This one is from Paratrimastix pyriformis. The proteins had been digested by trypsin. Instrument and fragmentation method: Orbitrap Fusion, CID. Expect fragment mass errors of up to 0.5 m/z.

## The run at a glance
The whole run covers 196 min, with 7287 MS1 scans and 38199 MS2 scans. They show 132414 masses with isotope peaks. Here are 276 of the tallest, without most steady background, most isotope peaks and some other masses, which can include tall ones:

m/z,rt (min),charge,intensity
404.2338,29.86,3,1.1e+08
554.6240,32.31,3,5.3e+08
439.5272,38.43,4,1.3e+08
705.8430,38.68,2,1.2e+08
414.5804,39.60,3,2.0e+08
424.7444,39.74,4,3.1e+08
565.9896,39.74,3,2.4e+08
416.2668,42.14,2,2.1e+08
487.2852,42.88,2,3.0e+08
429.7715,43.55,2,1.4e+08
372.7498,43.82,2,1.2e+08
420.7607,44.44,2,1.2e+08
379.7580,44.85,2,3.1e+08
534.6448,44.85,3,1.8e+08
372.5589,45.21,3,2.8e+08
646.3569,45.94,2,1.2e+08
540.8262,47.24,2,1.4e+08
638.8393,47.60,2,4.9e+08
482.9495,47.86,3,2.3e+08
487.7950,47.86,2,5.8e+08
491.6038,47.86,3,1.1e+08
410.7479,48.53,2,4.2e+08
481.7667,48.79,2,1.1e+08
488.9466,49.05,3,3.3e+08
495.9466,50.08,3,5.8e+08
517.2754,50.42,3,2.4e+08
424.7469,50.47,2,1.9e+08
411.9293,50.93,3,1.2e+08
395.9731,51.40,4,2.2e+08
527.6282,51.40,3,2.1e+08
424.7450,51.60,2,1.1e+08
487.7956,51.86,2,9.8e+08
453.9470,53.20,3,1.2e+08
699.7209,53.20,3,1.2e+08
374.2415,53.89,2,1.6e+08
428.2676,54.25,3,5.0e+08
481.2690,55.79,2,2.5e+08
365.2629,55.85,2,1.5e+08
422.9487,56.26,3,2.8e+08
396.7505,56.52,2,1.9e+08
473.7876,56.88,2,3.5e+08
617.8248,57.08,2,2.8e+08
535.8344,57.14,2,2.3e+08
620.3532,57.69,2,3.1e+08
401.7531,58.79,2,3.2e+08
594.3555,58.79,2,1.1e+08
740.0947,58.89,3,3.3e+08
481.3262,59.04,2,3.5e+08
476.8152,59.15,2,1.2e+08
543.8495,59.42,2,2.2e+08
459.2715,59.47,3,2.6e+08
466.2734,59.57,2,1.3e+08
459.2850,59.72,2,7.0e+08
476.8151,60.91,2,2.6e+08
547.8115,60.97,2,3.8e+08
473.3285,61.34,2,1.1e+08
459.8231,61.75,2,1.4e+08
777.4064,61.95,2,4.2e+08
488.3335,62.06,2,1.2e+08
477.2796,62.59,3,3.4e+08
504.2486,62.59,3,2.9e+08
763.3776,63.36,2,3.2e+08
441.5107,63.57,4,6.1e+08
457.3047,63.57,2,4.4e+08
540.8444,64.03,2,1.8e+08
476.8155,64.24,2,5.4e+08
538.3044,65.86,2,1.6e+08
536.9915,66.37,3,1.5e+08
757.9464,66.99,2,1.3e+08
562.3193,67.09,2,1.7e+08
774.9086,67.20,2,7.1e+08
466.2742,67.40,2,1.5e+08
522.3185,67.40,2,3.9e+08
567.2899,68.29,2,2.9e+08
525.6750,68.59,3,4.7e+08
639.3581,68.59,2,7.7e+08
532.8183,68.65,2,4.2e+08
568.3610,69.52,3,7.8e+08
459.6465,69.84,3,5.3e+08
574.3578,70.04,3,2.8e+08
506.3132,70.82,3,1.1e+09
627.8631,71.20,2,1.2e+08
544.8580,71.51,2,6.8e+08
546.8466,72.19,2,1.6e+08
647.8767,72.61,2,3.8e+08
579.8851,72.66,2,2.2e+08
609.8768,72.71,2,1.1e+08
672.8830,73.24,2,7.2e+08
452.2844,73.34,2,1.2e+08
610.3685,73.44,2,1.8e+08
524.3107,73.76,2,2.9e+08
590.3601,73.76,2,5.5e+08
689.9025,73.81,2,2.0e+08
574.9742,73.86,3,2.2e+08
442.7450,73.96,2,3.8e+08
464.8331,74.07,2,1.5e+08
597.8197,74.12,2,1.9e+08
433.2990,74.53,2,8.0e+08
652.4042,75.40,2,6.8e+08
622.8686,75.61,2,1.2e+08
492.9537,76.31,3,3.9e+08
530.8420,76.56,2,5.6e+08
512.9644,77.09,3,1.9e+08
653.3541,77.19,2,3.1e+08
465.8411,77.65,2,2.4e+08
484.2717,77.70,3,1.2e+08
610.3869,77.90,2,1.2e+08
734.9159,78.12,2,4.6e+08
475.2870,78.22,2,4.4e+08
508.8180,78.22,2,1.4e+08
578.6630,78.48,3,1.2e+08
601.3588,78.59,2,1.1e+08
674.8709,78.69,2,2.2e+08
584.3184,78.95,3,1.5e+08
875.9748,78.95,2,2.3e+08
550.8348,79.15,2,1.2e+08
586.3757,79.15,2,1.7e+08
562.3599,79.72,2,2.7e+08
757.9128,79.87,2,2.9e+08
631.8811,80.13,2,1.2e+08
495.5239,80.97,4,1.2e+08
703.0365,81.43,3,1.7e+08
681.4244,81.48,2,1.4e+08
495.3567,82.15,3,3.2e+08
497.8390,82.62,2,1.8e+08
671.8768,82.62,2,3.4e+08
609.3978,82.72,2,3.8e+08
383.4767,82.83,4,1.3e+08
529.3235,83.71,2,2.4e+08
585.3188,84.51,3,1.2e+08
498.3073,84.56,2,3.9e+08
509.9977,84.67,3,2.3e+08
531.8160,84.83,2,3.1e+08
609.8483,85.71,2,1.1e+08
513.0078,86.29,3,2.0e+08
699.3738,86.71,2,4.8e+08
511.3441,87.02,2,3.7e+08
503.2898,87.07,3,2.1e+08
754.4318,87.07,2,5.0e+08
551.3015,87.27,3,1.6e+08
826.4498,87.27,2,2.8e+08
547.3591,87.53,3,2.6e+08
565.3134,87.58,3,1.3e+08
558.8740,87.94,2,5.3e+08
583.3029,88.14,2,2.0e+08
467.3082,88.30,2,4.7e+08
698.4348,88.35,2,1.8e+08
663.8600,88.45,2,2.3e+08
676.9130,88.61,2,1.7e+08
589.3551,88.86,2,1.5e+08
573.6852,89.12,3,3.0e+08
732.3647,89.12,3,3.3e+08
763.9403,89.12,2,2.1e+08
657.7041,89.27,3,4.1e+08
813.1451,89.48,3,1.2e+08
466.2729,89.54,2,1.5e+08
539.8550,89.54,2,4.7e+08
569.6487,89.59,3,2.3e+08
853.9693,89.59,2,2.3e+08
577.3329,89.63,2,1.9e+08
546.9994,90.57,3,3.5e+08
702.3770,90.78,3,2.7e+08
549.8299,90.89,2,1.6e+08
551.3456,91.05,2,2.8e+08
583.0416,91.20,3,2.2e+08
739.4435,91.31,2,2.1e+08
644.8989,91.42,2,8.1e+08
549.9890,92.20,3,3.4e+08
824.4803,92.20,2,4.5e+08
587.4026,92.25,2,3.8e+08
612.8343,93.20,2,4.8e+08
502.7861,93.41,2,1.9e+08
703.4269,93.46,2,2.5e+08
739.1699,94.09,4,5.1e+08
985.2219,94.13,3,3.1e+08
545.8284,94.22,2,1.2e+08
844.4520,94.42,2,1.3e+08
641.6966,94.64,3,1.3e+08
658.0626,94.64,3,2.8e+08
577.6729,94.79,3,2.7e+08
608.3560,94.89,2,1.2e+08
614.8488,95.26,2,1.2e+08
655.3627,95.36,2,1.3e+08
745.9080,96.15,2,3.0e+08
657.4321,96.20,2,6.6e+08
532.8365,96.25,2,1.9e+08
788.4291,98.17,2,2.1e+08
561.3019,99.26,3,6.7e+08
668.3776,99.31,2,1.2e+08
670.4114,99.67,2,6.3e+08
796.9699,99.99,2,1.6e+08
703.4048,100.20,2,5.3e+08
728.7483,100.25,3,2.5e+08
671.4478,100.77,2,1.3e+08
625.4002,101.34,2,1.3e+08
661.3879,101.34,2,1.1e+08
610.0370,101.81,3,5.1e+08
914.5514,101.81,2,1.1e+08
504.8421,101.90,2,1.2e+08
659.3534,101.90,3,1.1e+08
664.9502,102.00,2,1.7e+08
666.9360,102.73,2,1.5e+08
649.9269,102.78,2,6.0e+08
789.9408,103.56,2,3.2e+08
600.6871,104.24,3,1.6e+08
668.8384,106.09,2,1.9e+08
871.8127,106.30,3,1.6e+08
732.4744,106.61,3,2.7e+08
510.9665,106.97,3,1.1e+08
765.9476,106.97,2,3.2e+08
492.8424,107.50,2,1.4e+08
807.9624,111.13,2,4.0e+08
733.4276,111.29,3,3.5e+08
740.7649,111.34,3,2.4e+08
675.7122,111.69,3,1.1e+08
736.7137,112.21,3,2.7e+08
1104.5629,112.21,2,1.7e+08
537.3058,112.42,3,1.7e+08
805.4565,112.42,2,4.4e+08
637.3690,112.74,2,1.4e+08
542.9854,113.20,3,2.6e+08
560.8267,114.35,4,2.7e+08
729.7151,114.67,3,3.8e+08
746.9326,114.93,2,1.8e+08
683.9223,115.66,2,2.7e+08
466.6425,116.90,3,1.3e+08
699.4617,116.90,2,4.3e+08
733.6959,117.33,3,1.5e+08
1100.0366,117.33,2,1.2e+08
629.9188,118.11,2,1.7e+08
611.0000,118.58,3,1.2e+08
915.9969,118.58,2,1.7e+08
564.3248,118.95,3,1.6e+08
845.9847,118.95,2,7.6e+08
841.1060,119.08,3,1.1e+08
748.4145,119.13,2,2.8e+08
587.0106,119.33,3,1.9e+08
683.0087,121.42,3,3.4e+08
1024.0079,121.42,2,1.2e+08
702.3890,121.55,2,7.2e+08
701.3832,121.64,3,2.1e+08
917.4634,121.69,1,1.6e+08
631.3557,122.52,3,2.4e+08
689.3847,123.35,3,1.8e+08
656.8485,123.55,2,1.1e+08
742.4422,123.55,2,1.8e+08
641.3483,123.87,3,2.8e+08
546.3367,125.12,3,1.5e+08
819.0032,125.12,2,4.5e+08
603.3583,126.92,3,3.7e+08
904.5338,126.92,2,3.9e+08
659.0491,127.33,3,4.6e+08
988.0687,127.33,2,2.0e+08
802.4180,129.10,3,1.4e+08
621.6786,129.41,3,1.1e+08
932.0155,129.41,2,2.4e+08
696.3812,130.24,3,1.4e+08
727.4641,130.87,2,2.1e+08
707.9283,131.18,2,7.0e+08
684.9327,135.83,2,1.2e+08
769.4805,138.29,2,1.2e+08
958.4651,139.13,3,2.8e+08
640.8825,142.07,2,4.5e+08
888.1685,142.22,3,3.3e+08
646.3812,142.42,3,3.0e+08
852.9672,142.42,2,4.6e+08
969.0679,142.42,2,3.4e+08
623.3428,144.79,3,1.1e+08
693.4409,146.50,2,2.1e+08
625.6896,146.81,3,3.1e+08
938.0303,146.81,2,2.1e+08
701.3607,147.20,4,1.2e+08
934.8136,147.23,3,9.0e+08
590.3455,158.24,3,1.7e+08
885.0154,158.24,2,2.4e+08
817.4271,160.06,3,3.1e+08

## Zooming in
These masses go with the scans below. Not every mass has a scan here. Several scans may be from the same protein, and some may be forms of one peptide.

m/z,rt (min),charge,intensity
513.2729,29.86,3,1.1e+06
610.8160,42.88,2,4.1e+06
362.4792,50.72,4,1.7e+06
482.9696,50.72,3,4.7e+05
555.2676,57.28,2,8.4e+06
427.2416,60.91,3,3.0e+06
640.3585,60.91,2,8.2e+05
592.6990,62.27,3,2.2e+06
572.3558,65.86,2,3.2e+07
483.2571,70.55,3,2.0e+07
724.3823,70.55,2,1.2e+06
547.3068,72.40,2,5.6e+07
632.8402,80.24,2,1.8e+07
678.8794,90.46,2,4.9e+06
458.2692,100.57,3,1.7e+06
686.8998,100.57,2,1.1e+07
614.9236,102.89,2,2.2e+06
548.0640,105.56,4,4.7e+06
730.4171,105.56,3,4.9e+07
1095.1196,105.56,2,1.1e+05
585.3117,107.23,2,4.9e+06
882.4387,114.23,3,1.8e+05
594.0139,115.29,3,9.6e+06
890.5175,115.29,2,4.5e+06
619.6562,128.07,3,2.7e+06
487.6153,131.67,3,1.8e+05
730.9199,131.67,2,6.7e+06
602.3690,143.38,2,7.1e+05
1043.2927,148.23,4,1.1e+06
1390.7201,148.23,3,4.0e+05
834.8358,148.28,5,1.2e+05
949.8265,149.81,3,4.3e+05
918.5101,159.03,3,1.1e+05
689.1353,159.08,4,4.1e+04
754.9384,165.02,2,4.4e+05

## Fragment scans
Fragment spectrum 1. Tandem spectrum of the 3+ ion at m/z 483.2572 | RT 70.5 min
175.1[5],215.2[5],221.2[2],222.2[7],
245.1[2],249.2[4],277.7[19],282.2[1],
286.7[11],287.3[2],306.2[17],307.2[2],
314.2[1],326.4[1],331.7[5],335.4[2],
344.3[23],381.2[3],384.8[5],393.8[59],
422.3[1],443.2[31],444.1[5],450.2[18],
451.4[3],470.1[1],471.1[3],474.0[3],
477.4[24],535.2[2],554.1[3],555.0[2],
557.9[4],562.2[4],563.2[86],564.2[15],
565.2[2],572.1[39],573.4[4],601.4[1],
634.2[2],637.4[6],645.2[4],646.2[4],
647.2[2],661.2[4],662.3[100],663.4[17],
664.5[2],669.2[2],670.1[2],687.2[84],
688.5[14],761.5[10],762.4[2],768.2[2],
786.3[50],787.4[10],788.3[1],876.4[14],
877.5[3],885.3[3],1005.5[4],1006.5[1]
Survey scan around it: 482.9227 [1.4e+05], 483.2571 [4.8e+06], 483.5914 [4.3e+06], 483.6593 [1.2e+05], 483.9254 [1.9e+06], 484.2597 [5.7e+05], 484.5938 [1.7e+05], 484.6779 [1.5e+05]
Sequence: [+229.1629]-GYLVVDEHMR (very strong, 99%)
Marked peaks: 175.1 -> y(1), 222.2 -> y(3)(2+), 286.7 -> y(4)(2+), 287.3 -> b(1), 306.2 -> y(2), 344.3 -> y(5)(2+), 381.2 -> b(5)(2+), 393.8 -> y(6)(2+), 443.2 -> y(3), 444.1 -> y(3) M+1, 450.2 -> b(2), 451.4 -> b(2) M+1, 477.4 -> precursor-18(3+), 535.2 -> a(3), 563.2 -> b(3), 564.2 -> b(3) M+1, 572.1 -> y(4) or b(8)(2+), 637.4 -> b(9)(2+), 662.3 -> b(4), 663.4 -> b(4) M+1, 687.2 -> y(5), 761.5 -> b(5), 762.4 -> b(5) M+1, 786.3 -> y(6), 787.4 -> y(6) M+1, 876.4 -> b(6), 877.5 -> b(6) M+1, 885.3 -> y(7), 1005.5 -> b(7), 1006.5 -> b(7) M+1

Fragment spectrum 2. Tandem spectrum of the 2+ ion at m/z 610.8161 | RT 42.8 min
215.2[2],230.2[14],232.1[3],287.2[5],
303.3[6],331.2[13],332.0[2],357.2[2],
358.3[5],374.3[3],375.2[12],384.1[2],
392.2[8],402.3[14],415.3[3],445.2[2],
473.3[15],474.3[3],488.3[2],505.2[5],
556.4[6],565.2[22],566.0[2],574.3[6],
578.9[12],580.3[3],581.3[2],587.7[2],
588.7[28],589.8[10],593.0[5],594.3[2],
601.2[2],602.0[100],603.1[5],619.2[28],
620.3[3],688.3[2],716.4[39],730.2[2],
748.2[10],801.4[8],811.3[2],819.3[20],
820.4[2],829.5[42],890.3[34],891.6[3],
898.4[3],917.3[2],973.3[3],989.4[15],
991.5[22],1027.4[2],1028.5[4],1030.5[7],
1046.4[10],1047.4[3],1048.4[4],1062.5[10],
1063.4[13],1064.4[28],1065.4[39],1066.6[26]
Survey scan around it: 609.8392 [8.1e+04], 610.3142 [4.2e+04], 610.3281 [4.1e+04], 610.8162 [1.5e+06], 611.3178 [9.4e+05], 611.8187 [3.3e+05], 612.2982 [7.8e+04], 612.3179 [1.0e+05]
Sequence: [+229.1629]-TAAENIC[+57.0215]GR (very strong, 99%)
Marked peaks: 232.1 -> y(2), 303.3 -> a(1), 331.2 -> b(1), 374.3 -> a(2), 375.2 -> y(3)-17 or y(6)(2+), 384.1 -> b(2)-18, 392.2 -> y(3), 402.3 -> b(2), 445.2 -> a(3), 473.3 -> b(3), 474.3 -> b(3) M+1, 505.2 -> y(4), 574.3 -> a(4), 602.0 -> precursor-18(2+), 619.2 -> y(5), 620.3 -> y(5) M+1, 716.4 -> b(5), 748.2 -> y(6), 811.3 -> b(6)-18, 819.3 -> y(7), 820.4 -> y(7) M+1, 829.5 -> b(6), 890.3 -> y(8), 989.4 -> b(7), 1028.5 -> b(8)-18, 1046.4 -> b(8), 1047.4 -> b(8) M+1

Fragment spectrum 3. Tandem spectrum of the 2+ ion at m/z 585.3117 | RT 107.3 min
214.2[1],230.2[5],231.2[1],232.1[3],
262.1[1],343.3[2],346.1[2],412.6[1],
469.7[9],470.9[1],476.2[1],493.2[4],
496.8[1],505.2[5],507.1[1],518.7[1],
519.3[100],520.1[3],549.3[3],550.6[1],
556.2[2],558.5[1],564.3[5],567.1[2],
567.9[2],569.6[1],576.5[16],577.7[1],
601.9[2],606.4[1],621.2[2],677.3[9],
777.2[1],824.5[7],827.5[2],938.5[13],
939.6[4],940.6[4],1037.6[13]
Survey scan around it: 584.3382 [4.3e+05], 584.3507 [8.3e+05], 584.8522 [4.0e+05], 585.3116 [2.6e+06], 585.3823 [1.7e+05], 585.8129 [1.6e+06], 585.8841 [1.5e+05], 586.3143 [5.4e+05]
Sequence: [+229.1629]-YGVGAFNVN (very strong, 99%)
Marked peaks: 232.1 -> y(2), 346.1 -> y(3), 493.2 -> y(4), 549.3 -> b(3), 564.3 -> y(5), 576.5 -> precursor-18(2+), 621.2 -> y(6), 677.3 -> b(5), 824.5 -> b(6), 938.5 -> b(7), 939.6 -> b(7) M+1, 1037.6 -> b(8)

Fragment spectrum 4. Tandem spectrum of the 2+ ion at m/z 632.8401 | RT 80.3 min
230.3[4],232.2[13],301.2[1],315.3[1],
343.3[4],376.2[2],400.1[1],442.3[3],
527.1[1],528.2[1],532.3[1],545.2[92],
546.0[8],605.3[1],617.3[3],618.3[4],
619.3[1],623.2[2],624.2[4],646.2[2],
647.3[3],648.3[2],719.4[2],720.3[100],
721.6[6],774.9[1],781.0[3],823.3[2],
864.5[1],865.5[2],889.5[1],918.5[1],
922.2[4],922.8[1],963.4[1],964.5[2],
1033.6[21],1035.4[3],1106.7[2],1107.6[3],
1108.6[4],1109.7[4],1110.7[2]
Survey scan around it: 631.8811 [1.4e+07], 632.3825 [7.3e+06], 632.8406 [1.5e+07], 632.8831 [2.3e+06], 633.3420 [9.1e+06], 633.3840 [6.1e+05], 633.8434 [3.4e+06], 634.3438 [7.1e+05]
Sequence: [+229.1629]-LVYDPTDGR (very strong, 99%)
Marked peaks: 232.2 -> y(2), 343.3 -> b(1), 442.3 -> b(2), 545.2 -> y(5), 546.0 -> y(5) M+1, 720.3 -> b(4), 922.2 -> y(8), 1033.6 -> b(7)

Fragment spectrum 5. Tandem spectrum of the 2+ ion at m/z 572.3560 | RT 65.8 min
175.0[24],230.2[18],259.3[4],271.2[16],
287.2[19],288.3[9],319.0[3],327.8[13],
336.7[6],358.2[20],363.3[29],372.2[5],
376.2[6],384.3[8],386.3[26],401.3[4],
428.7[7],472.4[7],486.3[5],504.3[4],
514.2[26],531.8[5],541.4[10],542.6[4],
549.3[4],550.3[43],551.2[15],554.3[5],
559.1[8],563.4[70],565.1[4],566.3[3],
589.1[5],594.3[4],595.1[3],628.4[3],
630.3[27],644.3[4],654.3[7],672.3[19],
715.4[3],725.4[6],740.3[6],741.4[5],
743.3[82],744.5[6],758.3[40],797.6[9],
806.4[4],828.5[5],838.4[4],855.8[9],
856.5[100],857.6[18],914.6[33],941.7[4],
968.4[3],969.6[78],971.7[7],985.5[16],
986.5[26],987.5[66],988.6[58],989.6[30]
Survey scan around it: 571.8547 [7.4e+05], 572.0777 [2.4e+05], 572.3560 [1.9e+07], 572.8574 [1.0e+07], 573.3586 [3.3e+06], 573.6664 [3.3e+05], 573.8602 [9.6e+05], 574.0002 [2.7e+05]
Sequence: [+229.1629]-GVQGTAILR (very strong, 99%)
Marked peaks: 175.0 -> y(1), 259.3 -> a(1), 271.2 -> y(2)-17, 287.2 -> b(1) or y(5)(2+), 358.2 -> a(2), 386.3 -> b(2), 401.3 -> y(3), 472.4 -> y(4), 486.3 -> a(3), 514.2 -> b(3), 554.3 -> b(4)-17, 563.4 -> precursor-18(2+), 630.3 -> y(6), 654.3 -> b(5)-18, 672.3 -> b(5), 725.4 -> b(6)-18, 740.3 -> y(7)-18, 743.3 -> b(6), 744.5 -> b(6) M+1, 758.3 -> y(7), 828.5 -> a(7), 838.4 -> b(7)-18, 856.5 -> b(7), 969.6 -> b(8)

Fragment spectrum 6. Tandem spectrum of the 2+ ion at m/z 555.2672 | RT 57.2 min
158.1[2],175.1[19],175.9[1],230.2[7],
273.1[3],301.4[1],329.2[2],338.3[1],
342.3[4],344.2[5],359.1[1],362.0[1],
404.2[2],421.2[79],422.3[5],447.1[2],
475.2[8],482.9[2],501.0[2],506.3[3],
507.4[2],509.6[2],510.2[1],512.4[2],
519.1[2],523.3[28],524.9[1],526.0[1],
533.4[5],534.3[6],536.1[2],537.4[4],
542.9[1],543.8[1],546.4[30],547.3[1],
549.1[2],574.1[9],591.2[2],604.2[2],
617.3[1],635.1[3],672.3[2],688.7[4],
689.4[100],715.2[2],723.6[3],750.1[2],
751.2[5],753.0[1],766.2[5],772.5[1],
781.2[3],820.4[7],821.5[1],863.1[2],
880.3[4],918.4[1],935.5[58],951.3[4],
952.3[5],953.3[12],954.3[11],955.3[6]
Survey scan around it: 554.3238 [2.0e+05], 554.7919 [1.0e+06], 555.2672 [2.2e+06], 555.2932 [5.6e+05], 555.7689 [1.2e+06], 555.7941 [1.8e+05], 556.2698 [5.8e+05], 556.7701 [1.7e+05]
Sequence: [+229.1629]-NMVDMDR (very strong, 99%)
Marked peaks: 175.1 -> y(1), 273.1 -> y(2)-17, 344.2 -> b(1), 404.2 -> y(3)-17, 421.2 -> y(3), 422.3 -> y(3) M+1, 475.2 -> b(2), 574.1 -> b(3), 689.4 -> b(4), 766.2 -> y(6), 820.4 -> b(5), 821.5 -> b(5) M+1, 935.5 -> b(6)

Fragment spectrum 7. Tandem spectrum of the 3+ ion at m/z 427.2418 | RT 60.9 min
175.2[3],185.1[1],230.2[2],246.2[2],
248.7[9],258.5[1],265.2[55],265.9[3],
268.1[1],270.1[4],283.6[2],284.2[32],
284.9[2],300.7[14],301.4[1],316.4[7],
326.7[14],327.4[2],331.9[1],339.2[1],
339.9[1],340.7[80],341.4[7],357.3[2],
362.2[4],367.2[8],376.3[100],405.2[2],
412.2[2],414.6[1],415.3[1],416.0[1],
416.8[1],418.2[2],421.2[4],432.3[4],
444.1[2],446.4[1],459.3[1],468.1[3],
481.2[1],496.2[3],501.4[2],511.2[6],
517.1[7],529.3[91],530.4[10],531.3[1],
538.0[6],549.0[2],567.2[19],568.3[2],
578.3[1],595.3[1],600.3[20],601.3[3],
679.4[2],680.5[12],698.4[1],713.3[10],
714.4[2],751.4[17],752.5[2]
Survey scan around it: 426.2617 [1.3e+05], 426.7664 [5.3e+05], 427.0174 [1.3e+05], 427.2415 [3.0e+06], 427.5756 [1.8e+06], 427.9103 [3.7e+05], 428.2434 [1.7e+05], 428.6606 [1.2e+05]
Sequence: [+229.1629]-HEALAPWAR (very strong, 99%)
Marked peaks: 175.2 -> y(1), 246.2 -> y(2), 248.7 -> b(2)(2+), 265.2 -> y(4)(2+), 284.2 -> b(3)(2+), 300.7 -> y(5)(2+), 340.7 -> b(4)(2+), 367.2 -> b(1), 376.3 -> b(5)(2+), 432.3 -> y(3), 496.2 -> b(2), 529.3 -> y(4), 530.4 -> y(4) M+1, 567.2 -> b(3), 568.3 -> b(3) M+1, 600.3 -> y(5), 601.3 -> y(5) M+1, 680.5 -> b(4), 713.3 -> y(6), 714.4 -> y(6) M+1, 751.4 -> b(5), 752.5 -> b(5) M+1

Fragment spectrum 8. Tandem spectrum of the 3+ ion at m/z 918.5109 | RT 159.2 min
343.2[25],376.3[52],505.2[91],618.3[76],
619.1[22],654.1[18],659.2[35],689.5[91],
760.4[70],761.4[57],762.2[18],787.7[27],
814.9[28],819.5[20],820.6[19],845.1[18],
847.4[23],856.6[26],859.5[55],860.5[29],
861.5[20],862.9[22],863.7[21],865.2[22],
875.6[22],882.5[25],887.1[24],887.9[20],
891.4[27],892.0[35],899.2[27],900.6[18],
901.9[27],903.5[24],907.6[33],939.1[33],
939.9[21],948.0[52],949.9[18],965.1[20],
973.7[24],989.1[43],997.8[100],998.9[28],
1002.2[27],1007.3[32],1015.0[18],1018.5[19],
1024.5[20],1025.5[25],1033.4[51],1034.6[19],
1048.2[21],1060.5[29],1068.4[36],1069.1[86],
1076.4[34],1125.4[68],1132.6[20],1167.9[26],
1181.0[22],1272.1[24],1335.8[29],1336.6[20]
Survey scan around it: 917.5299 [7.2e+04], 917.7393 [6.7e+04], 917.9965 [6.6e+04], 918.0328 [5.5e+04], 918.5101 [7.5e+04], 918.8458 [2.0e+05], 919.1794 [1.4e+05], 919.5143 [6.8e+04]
Sequence: [+229.1629]-IPSFSVDTSTAFQNGLVAAIEK[+229.1629] (very strong, 99%)
Marked peaks: 343.2 -> b(1), 376.3 -> y(1), 505.2 -> y(2), 618.3 -> y(3), 689.5 -> y(4), 760.4 -> y(5), 859.5 -> y(6), 862.9 -> b(14)(2+), 882.5 -> b(15)-18(2+), 891.4 -> b(15)(2+), 948.0 -> b(16)(2+) or y(16)(2+), 997.8 -> b(17)(2+), 1033.4 -> b(18)(2+), 1068.4 -> b(19)(2+), 1076.4 -> b(8), 1125.4 -> b(20)(2+), 1335.8 -> b(11), 1336.6 -> b(11) M+1

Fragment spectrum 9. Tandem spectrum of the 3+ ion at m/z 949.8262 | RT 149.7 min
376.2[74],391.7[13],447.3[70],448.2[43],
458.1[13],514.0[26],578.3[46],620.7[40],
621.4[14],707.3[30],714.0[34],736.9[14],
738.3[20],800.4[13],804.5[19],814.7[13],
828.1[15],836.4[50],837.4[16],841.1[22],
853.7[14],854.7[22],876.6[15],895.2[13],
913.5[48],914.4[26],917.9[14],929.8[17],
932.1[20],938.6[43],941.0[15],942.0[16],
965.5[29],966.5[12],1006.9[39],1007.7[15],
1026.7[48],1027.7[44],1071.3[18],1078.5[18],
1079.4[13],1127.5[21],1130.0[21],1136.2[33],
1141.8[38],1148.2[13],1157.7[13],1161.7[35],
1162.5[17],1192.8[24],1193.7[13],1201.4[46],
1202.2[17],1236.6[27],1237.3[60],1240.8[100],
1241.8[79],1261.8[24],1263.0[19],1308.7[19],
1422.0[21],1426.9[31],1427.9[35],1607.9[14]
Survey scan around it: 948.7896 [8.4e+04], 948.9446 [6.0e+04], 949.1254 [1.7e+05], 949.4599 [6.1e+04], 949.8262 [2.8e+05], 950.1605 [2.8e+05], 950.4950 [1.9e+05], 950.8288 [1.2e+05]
Sequence: [+229.1629]-QLNQSIIDVWNDNLEEEMAK[+229.1629] (very strong, 99%)
Marked peaks: 376.2 -> y(1), 447.3 -> y(2), 514.0 -> b(7)(2+), 578.3 -> y(3), 707.3 -> y(4), 714.0 -> b(10)(2+), 800.4 -> b(5), 804.5 -> y(11)(2+), 836.4 -> y(5), 837.4 -> y(5) M+1, 876.6 -> b(13)-18(2+), 913.5 -> b(6), 914.4 -> b(6) M+1, 942.0 -> b(14)(2+), 965.5 -> y(6), 966.5 -> y(6) M+1, 1006.9 -> b(15)(2+), 1026.7 -> b(7), 1071.3 -> b(16)(2+), 1078.5 -> y(7), 1079.4 -> y(7) M+1, 1141.8 -> b(8), 1201.4 -> b(18)(2+), 1236.6 -> b(19)(2+) or y(19)-18(2+), 1240.8 -> b(9), 1241.8 -> b(9) M+1, 1426.9 -> b(10), 1607.9 -> y(11)

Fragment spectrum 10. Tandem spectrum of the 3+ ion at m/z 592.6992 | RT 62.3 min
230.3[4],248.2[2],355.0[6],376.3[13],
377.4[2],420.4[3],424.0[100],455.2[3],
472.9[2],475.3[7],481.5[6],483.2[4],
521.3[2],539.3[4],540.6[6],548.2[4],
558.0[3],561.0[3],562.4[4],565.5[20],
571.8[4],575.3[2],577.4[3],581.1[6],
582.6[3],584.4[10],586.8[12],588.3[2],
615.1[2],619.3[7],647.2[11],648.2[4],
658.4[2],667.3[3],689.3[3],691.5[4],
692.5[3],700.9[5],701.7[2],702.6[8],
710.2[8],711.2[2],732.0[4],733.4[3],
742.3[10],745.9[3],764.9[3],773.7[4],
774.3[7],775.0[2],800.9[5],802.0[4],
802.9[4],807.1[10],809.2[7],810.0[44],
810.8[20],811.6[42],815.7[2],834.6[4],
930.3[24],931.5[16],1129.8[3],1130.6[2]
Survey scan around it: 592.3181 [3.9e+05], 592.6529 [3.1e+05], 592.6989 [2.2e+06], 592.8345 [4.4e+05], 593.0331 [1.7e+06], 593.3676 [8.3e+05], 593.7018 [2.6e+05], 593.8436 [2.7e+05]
Sequence: [+229.1629]-GSSSVPADIK[+229.1629]K[+229.1629] (very strong, 99%)
Marked peaks: 376.3 -> y(1), 377.4 -> y(1) M+1, 424.0 -> y(3)(2+), 548.2 -> b(4), 565.5 -> y(6)(2+), 586.8 -> precursor-18(3+), 647.2 -> b(5), 648.2 -> b(5) M+1, 658.4 -> y(8)(2+), 700.9 -> b(10)(2+), 733.4 -> y(2), 930.3 -> b(8), 1129.8 -> y(6), 1130.6 -> y(6) M+1

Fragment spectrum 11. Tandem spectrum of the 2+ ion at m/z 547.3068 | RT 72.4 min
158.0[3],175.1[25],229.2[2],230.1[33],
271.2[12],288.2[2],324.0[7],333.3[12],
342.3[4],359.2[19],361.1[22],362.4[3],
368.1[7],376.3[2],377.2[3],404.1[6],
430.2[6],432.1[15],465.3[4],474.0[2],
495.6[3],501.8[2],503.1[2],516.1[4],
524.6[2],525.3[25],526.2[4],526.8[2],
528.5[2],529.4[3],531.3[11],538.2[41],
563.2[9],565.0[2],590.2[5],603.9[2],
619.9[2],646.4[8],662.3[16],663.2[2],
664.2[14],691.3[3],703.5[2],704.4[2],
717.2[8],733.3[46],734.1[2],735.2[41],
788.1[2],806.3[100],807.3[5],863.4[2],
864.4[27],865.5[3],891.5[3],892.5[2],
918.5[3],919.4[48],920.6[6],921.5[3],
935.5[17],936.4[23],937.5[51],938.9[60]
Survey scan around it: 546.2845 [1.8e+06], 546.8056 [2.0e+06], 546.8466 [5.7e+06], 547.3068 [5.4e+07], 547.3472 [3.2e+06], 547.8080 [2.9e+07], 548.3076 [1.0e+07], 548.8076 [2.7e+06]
Sequence: [+229.1629]-MAMTAAIR (very strong, 99%)
Marked peaks: 158.0 -> y(1)-17, 175.1 -> y(1), 288.2 -> y(2), 333.3 -> a(1), 359.2 -> y(3), 361.1 -> b(1), 430.2 -> y(4), 432.1 -> b(2), 531.3 -> y(5), 538.2 -> precursor-18(2+), 563.2 -> b(3), 646.4 -> b(4)-18, 662.3 -> y(6), 663.2 -> y(6) M+1, 664.2 -> b(4), 717.2 -> b(5)-18, 733.3 -> y(7), 734.1 -> y(7) M+1, 735.2 -> b(5), 806.3 -> b(6), 807.3 -> b(6) M+1, 891.5 -> a(7), 919.4 -> b(7), 920.6 -> b(7) M+1

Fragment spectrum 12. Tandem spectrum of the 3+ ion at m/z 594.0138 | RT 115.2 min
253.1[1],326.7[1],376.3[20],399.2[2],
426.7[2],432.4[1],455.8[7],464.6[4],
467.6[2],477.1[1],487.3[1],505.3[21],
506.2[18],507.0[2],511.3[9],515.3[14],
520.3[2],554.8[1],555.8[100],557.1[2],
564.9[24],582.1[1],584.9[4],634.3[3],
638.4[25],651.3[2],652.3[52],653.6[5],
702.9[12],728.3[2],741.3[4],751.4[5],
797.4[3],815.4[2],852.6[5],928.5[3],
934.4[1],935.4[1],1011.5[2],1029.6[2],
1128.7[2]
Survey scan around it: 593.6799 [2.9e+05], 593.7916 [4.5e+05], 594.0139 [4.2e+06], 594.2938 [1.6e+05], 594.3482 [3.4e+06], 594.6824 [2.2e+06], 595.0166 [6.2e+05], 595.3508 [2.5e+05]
Sequence: [+229.1629]-LNEAASITVFEK[+229.1629] (very strong, 99%)
Marked peaks: 376.3 -> y(1), 426.7 -> y(5)(2+), 455.8 -> b(7)-18(2+), 464.6 -> b(7)(2+), 505.3 -> y(2), 515.3 -> b(8)(2+), 555.8 -> b(9)-18(2+), 564.9 -> b(9)(2+), 634.3 -> y(3)-18, 638.4 -> b(10)(2+), 652.3 -> y(3), 653.6 -> y(10)-18(2+), 702.9 -> b(11)(2+), 751.4 -> y(4), 797.4 -> b(6)-18, 852.6 -> y(5), 928.5 -> b(7), 1029.6 -> b(8), 1128.7 -> b(9)

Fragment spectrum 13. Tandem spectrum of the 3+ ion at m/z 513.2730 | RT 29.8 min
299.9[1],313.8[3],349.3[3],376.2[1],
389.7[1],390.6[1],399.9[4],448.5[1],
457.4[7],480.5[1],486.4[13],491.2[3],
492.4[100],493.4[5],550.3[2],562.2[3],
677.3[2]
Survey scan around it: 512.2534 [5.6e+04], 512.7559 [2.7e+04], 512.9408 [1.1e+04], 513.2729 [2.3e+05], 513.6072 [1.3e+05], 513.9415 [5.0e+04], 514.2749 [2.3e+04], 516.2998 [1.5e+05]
Sequence: no reliable match

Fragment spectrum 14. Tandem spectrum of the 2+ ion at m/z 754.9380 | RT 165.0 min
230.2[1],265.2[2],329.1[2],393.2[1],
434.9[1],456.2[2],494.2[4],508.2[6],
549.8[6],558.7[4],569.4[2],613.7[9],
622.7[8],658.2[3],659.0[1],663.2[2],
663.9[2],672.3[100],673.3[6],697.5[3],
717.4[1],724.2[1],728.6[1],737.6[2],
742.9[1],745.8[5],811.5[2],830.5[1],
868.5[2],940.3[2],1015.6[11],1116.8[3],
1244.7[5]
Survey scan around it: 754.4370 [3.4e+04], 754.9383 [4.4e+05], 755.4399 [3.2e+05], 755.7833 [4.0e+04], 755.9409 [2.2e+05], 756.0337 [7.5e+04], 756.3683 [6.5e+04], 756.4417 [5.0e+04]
Sequence: [+229.1629]-ILLQNGFTQVF (very strong, 99%)
Marked peaks: 265.2 -> y(2), 456.2 -> b(2), 494.2 -> y(4), 697.5 -> b(4), 745.8 -> precursor-18(2+), 811.5 -> b(5), 1015.6 -> b(7), 1116.8 -> b(8), 1244.7 -> b(9)

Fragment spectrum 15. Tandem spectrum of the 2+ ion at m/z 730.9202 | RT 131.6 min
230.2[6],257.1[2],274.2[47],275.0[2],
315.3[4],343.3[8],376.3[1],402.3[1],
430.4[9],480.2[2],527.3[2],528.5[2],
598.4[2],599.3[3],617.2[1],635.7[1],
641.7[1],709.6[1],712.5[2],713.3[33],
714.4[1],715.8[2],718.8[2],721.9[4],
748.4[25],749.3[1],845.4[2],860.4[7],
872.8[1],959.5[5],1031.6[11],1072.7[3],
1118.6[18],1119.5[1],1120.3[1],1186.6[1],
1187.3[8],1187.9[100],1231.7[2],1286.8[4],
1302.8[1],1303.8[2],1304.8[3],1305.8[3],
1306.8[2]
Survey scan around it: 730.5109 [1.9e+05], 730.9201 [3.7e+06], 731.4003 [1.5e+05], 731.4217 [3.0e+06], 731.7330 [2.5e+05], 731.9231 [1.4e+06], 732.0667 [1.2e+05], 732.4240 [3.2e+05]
Sequence: [+229.1629]-ISPADFVLDVR (very strong, 99%)
Marked peaks: 257.1 -> y(2)-17, 274.2 -> y(2), 315.3 -> a(1), 343.3 -> b(1), 430.4 -> b(2), 713.3 -> b(5), 714.4 -> b(5) M+1, 721.9 -> precursor-18(2+), 748.4 -> y(6), 749.3 -> y(6) M+1, 860.4 -> b(6), 959.5 -> b(7), 1031.6 -> y(9), 1072.7 -> b(8), 1118.6 -> y(10), 1119.5 -> y(10) M+1, 1187.9 -> b(9), 1286.8 -> b(10)

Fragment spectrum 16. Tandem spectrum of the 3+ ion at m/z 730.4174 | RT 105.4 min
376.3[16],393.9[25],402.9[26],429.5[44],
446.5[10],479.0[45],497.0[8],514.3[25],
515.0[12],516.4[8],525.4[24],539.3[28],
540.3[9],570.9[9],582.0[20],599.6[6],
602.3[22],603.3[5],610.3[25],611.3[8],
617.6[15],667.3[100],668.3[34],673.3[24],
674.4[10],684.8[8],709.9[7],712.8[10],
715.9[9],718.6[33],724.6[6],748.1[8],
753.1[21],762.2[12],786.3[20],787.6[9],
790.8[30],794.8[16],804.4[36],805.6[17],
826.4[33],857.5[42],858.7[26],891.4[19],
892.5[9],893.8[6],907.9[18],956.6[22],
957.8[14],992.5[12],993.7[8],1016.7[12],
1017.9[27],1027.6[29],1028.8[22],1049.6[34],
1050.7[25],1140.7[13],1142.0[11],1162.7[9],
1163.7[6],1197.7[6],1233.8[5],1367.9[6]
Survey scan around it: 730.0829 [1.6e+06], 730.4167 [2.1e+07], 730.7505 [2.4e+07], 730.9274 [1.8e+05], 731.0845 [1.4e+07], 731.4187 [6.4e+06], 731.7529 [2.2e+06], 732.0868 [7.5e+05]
Sequence: [+229.1629]-TGVDALAVAIGTSHGAYK[+229.1629] (very strong, 99%)
Marked peaks: 376.3 -> y(1), 402.9 -> y(5)(2+), 429.5 -> b(7)(2+), 446.5 -> y(6)(2+), 479.0 -> b(8)(2+), 497.0 -> y(7)(2+), 514.3 -> b(9)(2+), 525.4 -> y(8)(2+), 539.3 -> y(2), 540.3 -> y(2) M+1, 570.9 -> b(10)(2+), 582.0 -> y(9)(2+), 599.6 -> b(11)(2+), 602.3 -> b(4), 603.3 -> b(4) M+1, 610.3 -> y(3), 611.3 -> y(3) M+1, 617.6 -> y(10)(2+), 667.3 -> y(4), 668.3 -> y(4) M+1, 673.3 -> b(5), 674.4 -> b(5) M+1, 724.6 -> precursor-18(3+), 753.1 -> b(14)-18(2+), 762.2 -> b(14)(2+), 790.8 -> b(15)(2+), 794.8 -> y(14)(2+), 804.4 -> y(5), 826.4 -> b(16)(2+), 857.5 -> b(7), 858.7 -> b(7) M+1, 891.4 -> y(6), 892.5 -> y(6) M+1, 956.6 -> b(8), 992.5 -> y(7), 993.7 -> y(7) M+1, 1027.6 -> b(9), 1049.6 -> y(8), 1050.7 -> y(8) M+1, 1140.7 -> b(10), 1162.7 -> y(9), 1163.7 -> y(9) M+1, 1197.7 -> b(11), 1233.8 -> y(10), 1367.9 -> b(13)-18

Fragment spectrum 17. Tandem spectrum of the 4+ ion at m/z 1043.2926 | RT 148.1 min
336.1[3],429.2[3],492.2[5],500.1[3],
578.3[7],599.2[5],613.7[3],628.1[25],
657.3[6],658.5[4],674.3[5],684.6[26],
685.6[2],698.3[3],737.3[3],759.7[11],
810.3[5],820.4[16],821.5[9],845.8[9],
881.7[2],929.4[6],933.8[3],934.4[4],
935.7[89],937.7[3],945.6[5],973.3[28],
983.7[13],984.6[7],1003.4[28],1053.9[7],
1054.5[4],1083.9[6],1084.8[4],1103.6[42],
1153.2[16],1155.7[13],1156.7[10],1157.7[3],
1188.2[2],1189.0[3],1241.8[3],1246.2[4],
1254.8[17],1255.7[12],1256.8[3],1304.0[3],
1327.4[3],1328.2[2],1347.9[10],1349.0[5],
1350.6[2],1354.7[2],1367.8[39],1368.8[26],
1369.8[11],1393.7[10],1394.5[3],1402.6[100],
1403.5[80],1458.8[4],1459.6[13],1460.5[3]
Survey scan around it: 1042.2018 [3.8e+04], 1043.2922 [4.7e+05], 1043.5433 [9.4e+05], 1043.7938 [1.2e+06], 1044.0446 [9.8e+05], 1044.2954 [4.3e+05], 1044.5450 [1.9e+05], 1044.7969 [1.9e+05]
Sequence: [+229.1629]-LNSLYYGDVLPTDDAVVTDEAATGIPLVTAEGPHTAVR (strong, 90%)
Marked peaks: 628.1 -> b(9)(2+), 684.6 -> b(10)(2+), 759.7 -> y(15)(2+), 820.4 -> b(5), 821.5 -> b(5) M+1, 845.8 -> y(17)(2+), 937.7 -> y(9), 945.6 -> y(19)(2+), 973.3 -> y(29)(3+), 983.7 -> b(6), 984.6 -> b(6) M+1, 1003.4 -> y(20)(2+), 1155.7 -> b(8), 1156.7 -> b(8) M+1, 1188.2 -> y(24)(2+), 1254.8 -> b(9), 1255.7 -> b(9) M+1, 1327.4 -> b(23)(2+), 1347.9 -> y(13), 1349.0 -> y(13) M+1, 1367.8 -> b(10), 1368.8 -> b(10) M+1, 1402.6 -> y(28)(2+), 1458.8 -> y(29)(2+)

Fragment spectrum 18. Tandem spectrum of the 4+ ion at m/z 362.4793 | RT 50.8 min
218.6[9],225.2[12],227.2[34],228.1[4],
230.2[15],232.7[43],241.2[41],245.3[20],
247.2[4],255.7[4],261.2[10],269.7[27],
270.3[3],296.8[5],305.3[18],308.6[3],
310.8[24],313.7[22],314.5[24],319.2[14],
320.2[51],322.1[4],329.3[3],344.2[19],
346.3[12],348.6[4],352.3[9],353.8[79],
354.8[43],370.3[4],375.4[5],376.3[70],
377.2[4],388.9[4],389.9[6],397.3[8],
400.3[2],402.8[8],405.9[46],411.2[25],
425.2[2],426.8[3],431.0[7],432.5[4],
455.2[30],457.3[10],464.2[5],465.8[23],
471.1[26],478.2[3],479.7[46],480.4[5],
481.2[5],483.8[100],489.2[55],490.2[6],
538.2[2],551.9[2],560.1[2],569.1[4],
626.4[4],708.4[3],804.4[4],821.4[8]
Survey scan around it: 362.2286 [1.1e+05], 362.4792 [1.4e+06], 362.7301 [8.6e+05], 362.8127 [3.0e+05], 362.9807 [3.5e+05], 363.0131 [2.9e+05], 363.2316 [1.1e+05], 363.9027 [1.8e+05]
Sequence: [+229.1629]-NHGVALHLK[+229.1629] (very strong, 99%)
Marked peaks: 241.2 -> b(2)(2+), 245.3 -> y(2)(2+), 269.7 -> b(3)(2+), 313.7 -> y(3)(2+), 319.2 -> b(4)(2+), 320.2 -> b(7)(3+), 344.2 -> b(1), 370.3 -> y(4)(2+), 376.3 -> y(1), 377.2 -> y(1) M+1, 405.9 -> y(5)(2+), 411.2 -> b(6)(2+), 455.2 -> y(6)(2+), 464.2 -> b(2)-17, 479.7 -> b(7)(2+), 481.2 -> b(2), 483.8 -> y(7)(2+), 489.2 -> y(2), 490.2 -> y(2) M+1, 538.2 -> b(3), 626.4 -> y(3), 708.4 -> b(5), 821.4 -> b(6)

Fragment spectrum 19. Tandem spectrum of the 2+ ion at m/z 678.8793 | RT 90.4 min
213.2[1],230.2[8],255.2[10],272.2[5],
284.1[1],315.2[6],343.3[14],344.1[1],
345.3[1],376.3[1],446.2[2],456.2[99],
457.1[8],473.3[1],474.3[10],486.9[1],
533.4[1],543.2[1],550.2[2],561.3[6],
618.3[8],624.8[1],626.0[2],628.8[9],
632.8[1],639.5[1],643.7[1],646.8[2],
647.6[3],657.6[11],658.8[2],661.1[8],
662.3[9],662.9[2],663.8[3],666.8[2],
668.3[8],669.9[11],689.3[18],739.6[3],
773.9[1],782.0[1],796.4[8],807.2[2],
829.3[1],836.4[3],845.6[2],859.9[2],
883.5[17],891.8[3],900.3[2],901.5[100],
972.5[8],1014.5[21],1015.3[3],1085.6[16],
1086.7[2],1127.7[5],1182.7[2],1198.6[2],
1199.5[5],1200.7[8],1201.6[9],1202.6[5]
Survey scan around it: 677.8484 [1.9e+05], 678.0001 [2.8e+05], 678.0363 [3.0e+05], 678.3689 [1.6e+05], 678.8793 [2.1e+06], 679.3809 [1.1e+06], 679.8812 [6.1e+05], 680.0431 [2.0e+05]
Sequence: [+229.1629]-LMSGAPDALPR (very strong, 99%)
Marked peaks: 255.2 -> y(2)-17, 272.2 -> y(2), 315.2 -> a(1), 343.3 -> b(1), 456.2 -> y(4), 457.1 -> y(4) M+1, 474.3 -> b(2), 561.3 -> b(3), 618.3 -> b(4), 668.3 -> y(6), 669.9 -> precursor-18(2+), 689.3 -> b(5), 796.4 -> y(8), 883.5 -> y(9), 901.5 -> b(7), 972.5 -> b(8), 1014.5 -> y(10), 1015.3 -> y(10) M+1, 1085.6 -> b(9), 1086.7 -> b(9) M+1

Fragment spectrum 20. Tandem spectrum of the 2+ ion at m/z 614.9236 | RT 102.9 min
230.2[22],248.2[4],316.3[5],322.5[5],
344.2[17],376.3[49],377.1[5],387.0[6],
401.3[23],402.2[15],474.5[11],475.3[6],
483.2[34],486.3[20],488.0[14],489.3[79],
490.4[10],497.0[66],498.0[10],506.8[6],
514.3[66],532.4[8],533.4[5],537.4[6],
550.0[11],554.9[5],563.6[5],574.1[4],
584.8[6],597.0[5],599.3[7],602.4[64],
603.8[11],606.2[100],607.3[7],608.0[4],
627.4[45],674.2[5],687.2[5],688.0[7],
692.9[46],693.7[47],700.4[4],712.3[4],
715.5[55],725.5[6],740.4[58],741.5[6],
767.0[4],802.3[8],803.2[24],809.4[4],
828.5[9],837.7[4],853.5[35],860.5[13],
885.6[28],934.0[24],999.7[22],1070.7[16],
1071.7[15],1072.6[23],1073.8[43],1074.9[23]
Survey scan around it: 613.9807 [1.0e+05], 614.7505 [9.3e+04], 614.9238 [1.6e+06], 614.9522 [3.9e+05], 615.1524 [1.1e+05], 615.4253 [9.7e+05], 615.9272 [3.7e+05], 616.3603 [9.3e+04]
Sequence: [+229.1629]-NGLLIIK[+229.1629] (very strong, 99%)
Marked peaks: 316.3 -> a(1), 344.2 -> b(1), 376.3 -> y(1), 401.3 -> b(2), 486.3 -> a(3), 489.3 -> y(2), 490.4 -> y(2) M+1, 514.3 -> b(3), 602.4 -> y(3), 606.2 -> precursor-18(2+), 627.4 -> b(4), 715.5 -> y(4), 740.4 -> b(5), 741.5 -> b(5) M+1, 828.5 -> y(5), 853.5 -> b(6), 885.6 -> y(6)

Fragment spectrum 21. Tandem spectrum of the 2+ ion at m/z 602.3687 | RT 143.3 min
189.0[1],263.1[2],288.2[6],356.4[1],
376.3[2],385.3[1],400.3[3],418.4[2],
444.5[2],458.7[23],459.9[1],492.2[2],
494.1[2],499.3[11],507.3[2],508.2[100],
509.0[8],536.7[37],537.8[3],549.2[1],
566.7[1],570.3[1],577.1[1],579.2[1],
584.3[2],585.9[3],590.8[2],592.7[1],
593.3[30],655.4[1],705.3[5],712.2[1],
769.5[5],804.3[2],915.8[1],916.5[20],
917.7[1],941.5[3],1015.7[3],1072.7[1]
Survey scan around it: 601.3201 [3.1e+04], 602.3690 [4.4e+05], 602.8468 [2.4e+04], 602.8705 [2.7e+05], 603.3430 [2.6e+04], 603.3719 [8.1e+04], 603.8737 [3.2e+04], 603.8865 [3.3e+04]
Sequence: [+229.1629]-AVVVGGGFVGL (very strong, 99%)
Marked peaks: 288.2 -> y(3), 400.3 -> b(2), 499.3 -> b(3), 593.3 -> precursor-18(2+), 705.3 -> y(8), 769.5 -> b(7), 916.5 -> b(8), 917.7 -> b(8) M+1, 1015.7 -> b(9)

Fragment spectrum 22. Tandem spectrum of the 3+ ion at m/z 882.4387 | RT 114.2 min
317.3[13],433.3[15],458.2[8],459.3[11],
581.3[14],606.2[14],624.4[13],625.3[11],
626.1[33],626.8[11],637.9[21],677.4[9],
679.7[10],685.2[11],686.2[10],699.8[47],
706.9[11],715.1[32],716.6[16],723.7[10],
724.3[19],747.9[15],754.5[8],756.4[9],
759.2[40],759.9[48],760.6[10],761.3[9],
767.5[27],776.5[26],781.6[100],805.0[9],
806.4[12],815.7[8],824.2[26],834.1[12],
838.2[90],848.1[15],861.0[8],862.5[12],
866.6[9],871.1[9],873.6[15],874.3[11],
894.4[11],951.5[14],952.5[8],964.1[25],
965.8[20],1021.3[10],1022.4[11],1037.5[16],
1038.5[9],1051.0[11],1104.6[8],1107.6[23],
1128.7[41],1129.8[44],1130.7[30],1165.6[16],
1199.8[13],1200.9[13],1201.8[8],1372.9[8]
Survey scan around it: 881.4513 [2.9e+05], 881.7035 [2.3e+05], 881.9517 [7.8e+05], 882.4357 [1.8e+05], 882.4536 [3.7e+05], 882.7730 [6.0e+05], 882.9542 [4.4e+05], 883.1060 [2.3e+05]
Sequence: [+229.1629]-YGVGAFNVNNM[+15.9949]ESLQGIM[+15.9949]AAAAR (strong, 90%)
Marked peaks: 317.3 -> y(3), 459.3 -> y(5), 606.2 -> y(6) or b(4), 677.4 -> b(5), 706.9 -> b(11)(2+), 747.9 -> y(14)(2+), 759.2 -> y(8)-17, 776.5 -> y(8), 805.0 -> y(15)(2+), 862.5 -> b(14)-18(2+), 964.1 -> b(16)(2+), 1037.5 -> b(8), 1038.5 -> b(8) M+1, 1104.6 -> y(11), 1129.8 -> b(19)(2+), 1200.9 -> b(21)(2+)

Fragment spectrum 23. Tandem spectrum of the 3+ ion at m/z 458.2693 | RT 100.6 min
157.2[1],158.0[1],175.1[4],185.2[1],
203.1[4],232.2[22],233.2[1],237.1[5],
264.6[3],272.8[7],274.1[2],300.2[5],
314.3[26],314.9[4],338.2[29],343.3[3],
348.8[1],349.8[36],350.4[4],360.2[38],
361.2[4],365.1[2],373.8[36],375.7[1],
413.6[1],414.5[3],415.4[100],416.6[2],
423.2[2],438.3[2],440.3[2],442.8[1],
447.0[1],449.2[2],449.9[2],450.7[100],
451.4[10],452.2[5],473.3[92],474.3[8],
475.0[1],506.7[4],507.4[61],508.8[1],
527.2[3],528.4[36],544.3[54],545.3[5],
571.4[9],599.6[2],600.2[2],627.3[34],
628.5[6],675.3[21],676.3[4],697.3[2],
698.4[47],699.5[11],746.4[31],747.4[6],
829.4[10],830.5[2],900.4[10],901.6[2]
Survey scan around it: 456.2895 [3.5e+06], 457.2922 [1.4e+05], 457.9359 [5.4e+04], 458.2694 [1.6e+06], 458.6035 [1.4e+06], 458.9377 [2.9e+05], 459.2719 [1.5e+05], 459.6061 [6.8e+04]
Sequence: [+229.1629]-INAVAMAIQGR (very strong, 99%)
Marked peaks: 175.1 -> y(1), 232.2 -> y(2), 237.1 -> y(4)(2+), 272.8 -> y(5)(2+), 314.3 -> b(4)(2+), 338.2 -> y(6)(2+), 343.3 -> b(1), 349.8 -> b(5)(2+), 360.2 -> y(3), 361.2 -> y(3) M+1, 373.8 -> y(7)(2+), 415.4 -> b(6)(2+), 450.7 -> b(7)(2+), 473.3 -> y(4), 474.3 -> y(4) M+1, 507.4 -> b(8)(2+), 527.2 -> y(5)-17, 528.4 -> b(3), 544.3 -> y(5), 545.3 -> y(5) M+1, 571.4 -> b(9)(2+), 627.3 -> b(4), 628.5 -> b(4) M+1, 675.3 -> y(6), 676.3 -> y(6) M+1, 698.4 -> b(5), 699.5 -> b(5) M+1, 746.4 -> y(7), 747.4 -> y(7) M+1, 829.4 -> b(6), 830.5 -> b(6) M+1, 900.4 -> b(7), 901.6 -> b(7) M+1

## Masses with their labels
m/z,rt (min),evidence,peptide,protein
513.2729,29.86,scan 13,unknown,-
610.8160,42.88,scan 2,[+229.1629]-TAAENIC[+57.0215]GR,Coenzyme A disulfide reductase (A0ABQ8U5N0)
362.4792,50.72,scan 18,[+229.1629]-NHGVALHLK[+229.1629],Coenzyme A disulfide reductase (A0ABQ8U5N0)
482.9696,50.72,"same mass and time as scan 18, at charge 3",[+229.1629]-NHGVALHLK[+229.1629],Coenzyme A disulfide reductase (A0ABQ8U5N0)
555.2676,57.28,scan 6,[+229.1629]-NMVDMDR,Coenzyme A disulfide reductase (A0ABQ8U5N0)
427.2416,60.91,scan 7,[+229.1629]-HEALAPWAR,Oligoendopeptidase F (A0ABQ8UG04)
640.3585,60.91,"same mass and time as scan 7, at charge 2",[+229.1629]-HEALAPWAR,Oligoendopeptidase F (A0ABQ8UG04)
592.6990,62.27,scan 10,[+229.1629]-GSSSVPADIK[+229.1629]K[+229.1629],FBA
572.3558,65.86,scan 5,[+229.1629]-GVQGTAILR,Coenzyme A disulfide reductase (A0ABQ8U5N0)
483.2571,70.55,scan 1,[+229.1629]-GYLVVDEHMR,Coenzyme A disulfide reductase (A0ABQ8U5N0)
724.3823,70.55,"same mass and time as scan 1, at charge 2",[+229.1629]-GYLVVDEHMR,Coenzyme A disulfide reductase (A0ABQ8U5N0)
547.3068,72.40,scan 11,[+229.1629]-MAMTAAIR,FBA
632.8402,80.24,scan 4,[+229.1629]-LVYDPTDGR,Coenzyme A disulfide reductase (A0ABQ8U5N0)
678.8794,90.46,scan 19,[+229.1629]-LMSGAPDALPR,Oligoendopeptidase F (A0ABQ8UG04)
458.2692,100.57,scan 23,[+229.1629]-INAVAMAIQGR,Coenzyme A disulfide reductase (A0ABQ8U5N0)
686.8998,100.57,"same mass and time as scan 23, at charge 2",[+229.1629]-INAVAMAIQGR,Coenzyme A disulfide reductase (A0ABQ8U5N0)
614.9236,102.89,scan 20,[+229.1629]-NGLLIIK[+229.1629],Coenzyme A disulfide reductase (A0ABQ8U5N0)
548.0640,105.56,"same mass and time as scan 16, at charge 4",[+229.1629]-TGVDALAVAIGTSHGAYK[+229.1629],FBA
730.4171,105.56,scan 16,[+229.1629]-TGVDALAVAIGTSHGAYK[+229.1629],FBA
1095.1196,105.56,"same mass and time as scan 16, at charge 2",[+229.1629]-TGVDALAVAIGTSHGAYK[+229.1629],FBA
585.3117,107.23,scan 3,[+229.1629]-YGVGAFNVN,FBA
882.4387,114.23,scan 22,[+229.1629]-YGVGAFNVNNM[+15.9949]ESLQGIM[+15.9949]AAAAR,FBA
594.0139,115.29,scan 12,[+229.1629]-LNEAASITVFEK[+229.1629],Coenzyme A disulfide reductase (A0ABQ8U5N0)
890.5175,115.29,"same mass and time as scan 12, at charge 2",[+229.1629]-LNEAASITVFEK[+229.1629],Coenzyme A disulfide reductase (A0ABQ8U5N0)
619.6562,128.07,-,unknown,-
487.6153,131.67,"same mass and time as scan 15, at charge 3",[+229.1629]-ISPADFVLDVR,Coenzyme A disulfide reductase (A0ABQ8U5N0)
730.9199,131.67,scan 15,[+229.1629]-ISPADFVLDVR,Coenzyme A disulfide reductase (A0ABQ8U5N0)
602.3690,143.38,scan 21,[+229.1629]-AVVVGGGFVGL,Coenzyme A disulfide reductase (A0ABQ8U5N0)
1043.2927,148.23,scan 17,[+229.1629]-LNSLYYGDVLPTDDAVVTDEAATGIPLVTAEGPHTAVR,Oligoendopeptidase F (A0ABQ8UG04)
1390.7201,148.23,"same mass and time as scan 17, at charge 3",[+229.1629]-LNSLYYGDVLPTDDAVVTDEAATGIPLVTAEGPHTAVR,Oligoendopeptidase F (A0ABQ8UG04)
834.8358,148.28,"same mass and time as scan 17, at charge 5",[+229.1629]-LNSLYYGDVLPTDDAVVTDEAATGIPLVTAEGPHTAVR,Oligoendopeptidase F (A0ABQ8UG04)
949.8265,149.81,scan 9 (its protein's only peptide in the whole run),[+229.1629]-QLNQSIIDVWNDNLEEEMAK[+229.1629],poly(A)-specific ribonuclease (A0ABQ8UDQ9) (rests on one peptide)
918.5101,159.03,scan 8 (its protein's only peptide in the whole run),[+229.1629]-IPSFSVDTSTAFQNGLVAAIEK[+229.1629],Tail specific protease domain-containing protein (A0ABQ8UNG7) (rests on one peptide)
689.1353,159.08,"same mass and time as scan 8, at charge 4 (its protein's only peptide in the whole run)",[+229.1629]-IPSFSVDTSTAFQNGLVAAIEK[+229.1629],Tail specific protease domain-containing protein (A0ABQ8UNG7) (rests on one peptide)
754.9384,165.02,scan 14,[+229.1629]-ILLQNGFTQVF,Coenzyme A disulfide reductase (A0ABQ8U5N0)

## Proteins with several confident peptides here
- Scans 1, 2, 4, 5, 6, 12, 14, 15, 18, 20, 21 and 23: 12 peptides of Coenzyme A disulfide reductase (PAPYR_10563, A0ABQ8U5N0). These scans cover residues 27-38, 61-67, 139-145, 156-166, 265-273, 325-334, 372-380, 386-394, 441-449, 466-476, 523-533 and 585-595 of its 647 residues.
- Scans 3, 10, 11, 16 and 22: 5 peptides of fructose-bisphosphate aldolase (FBA, A0SNW9). These scans cover residues 18-40, 165-182, 209-219 and 258-265 of its 323 residues.
- Scans 7, 17 and 19: 3 peptides of Oligoendopeptidase F (PAPYR_8097, A0ABQ8UG04). These scans cover residues 128-136, 493-530 and 568-578 of its 629 residues.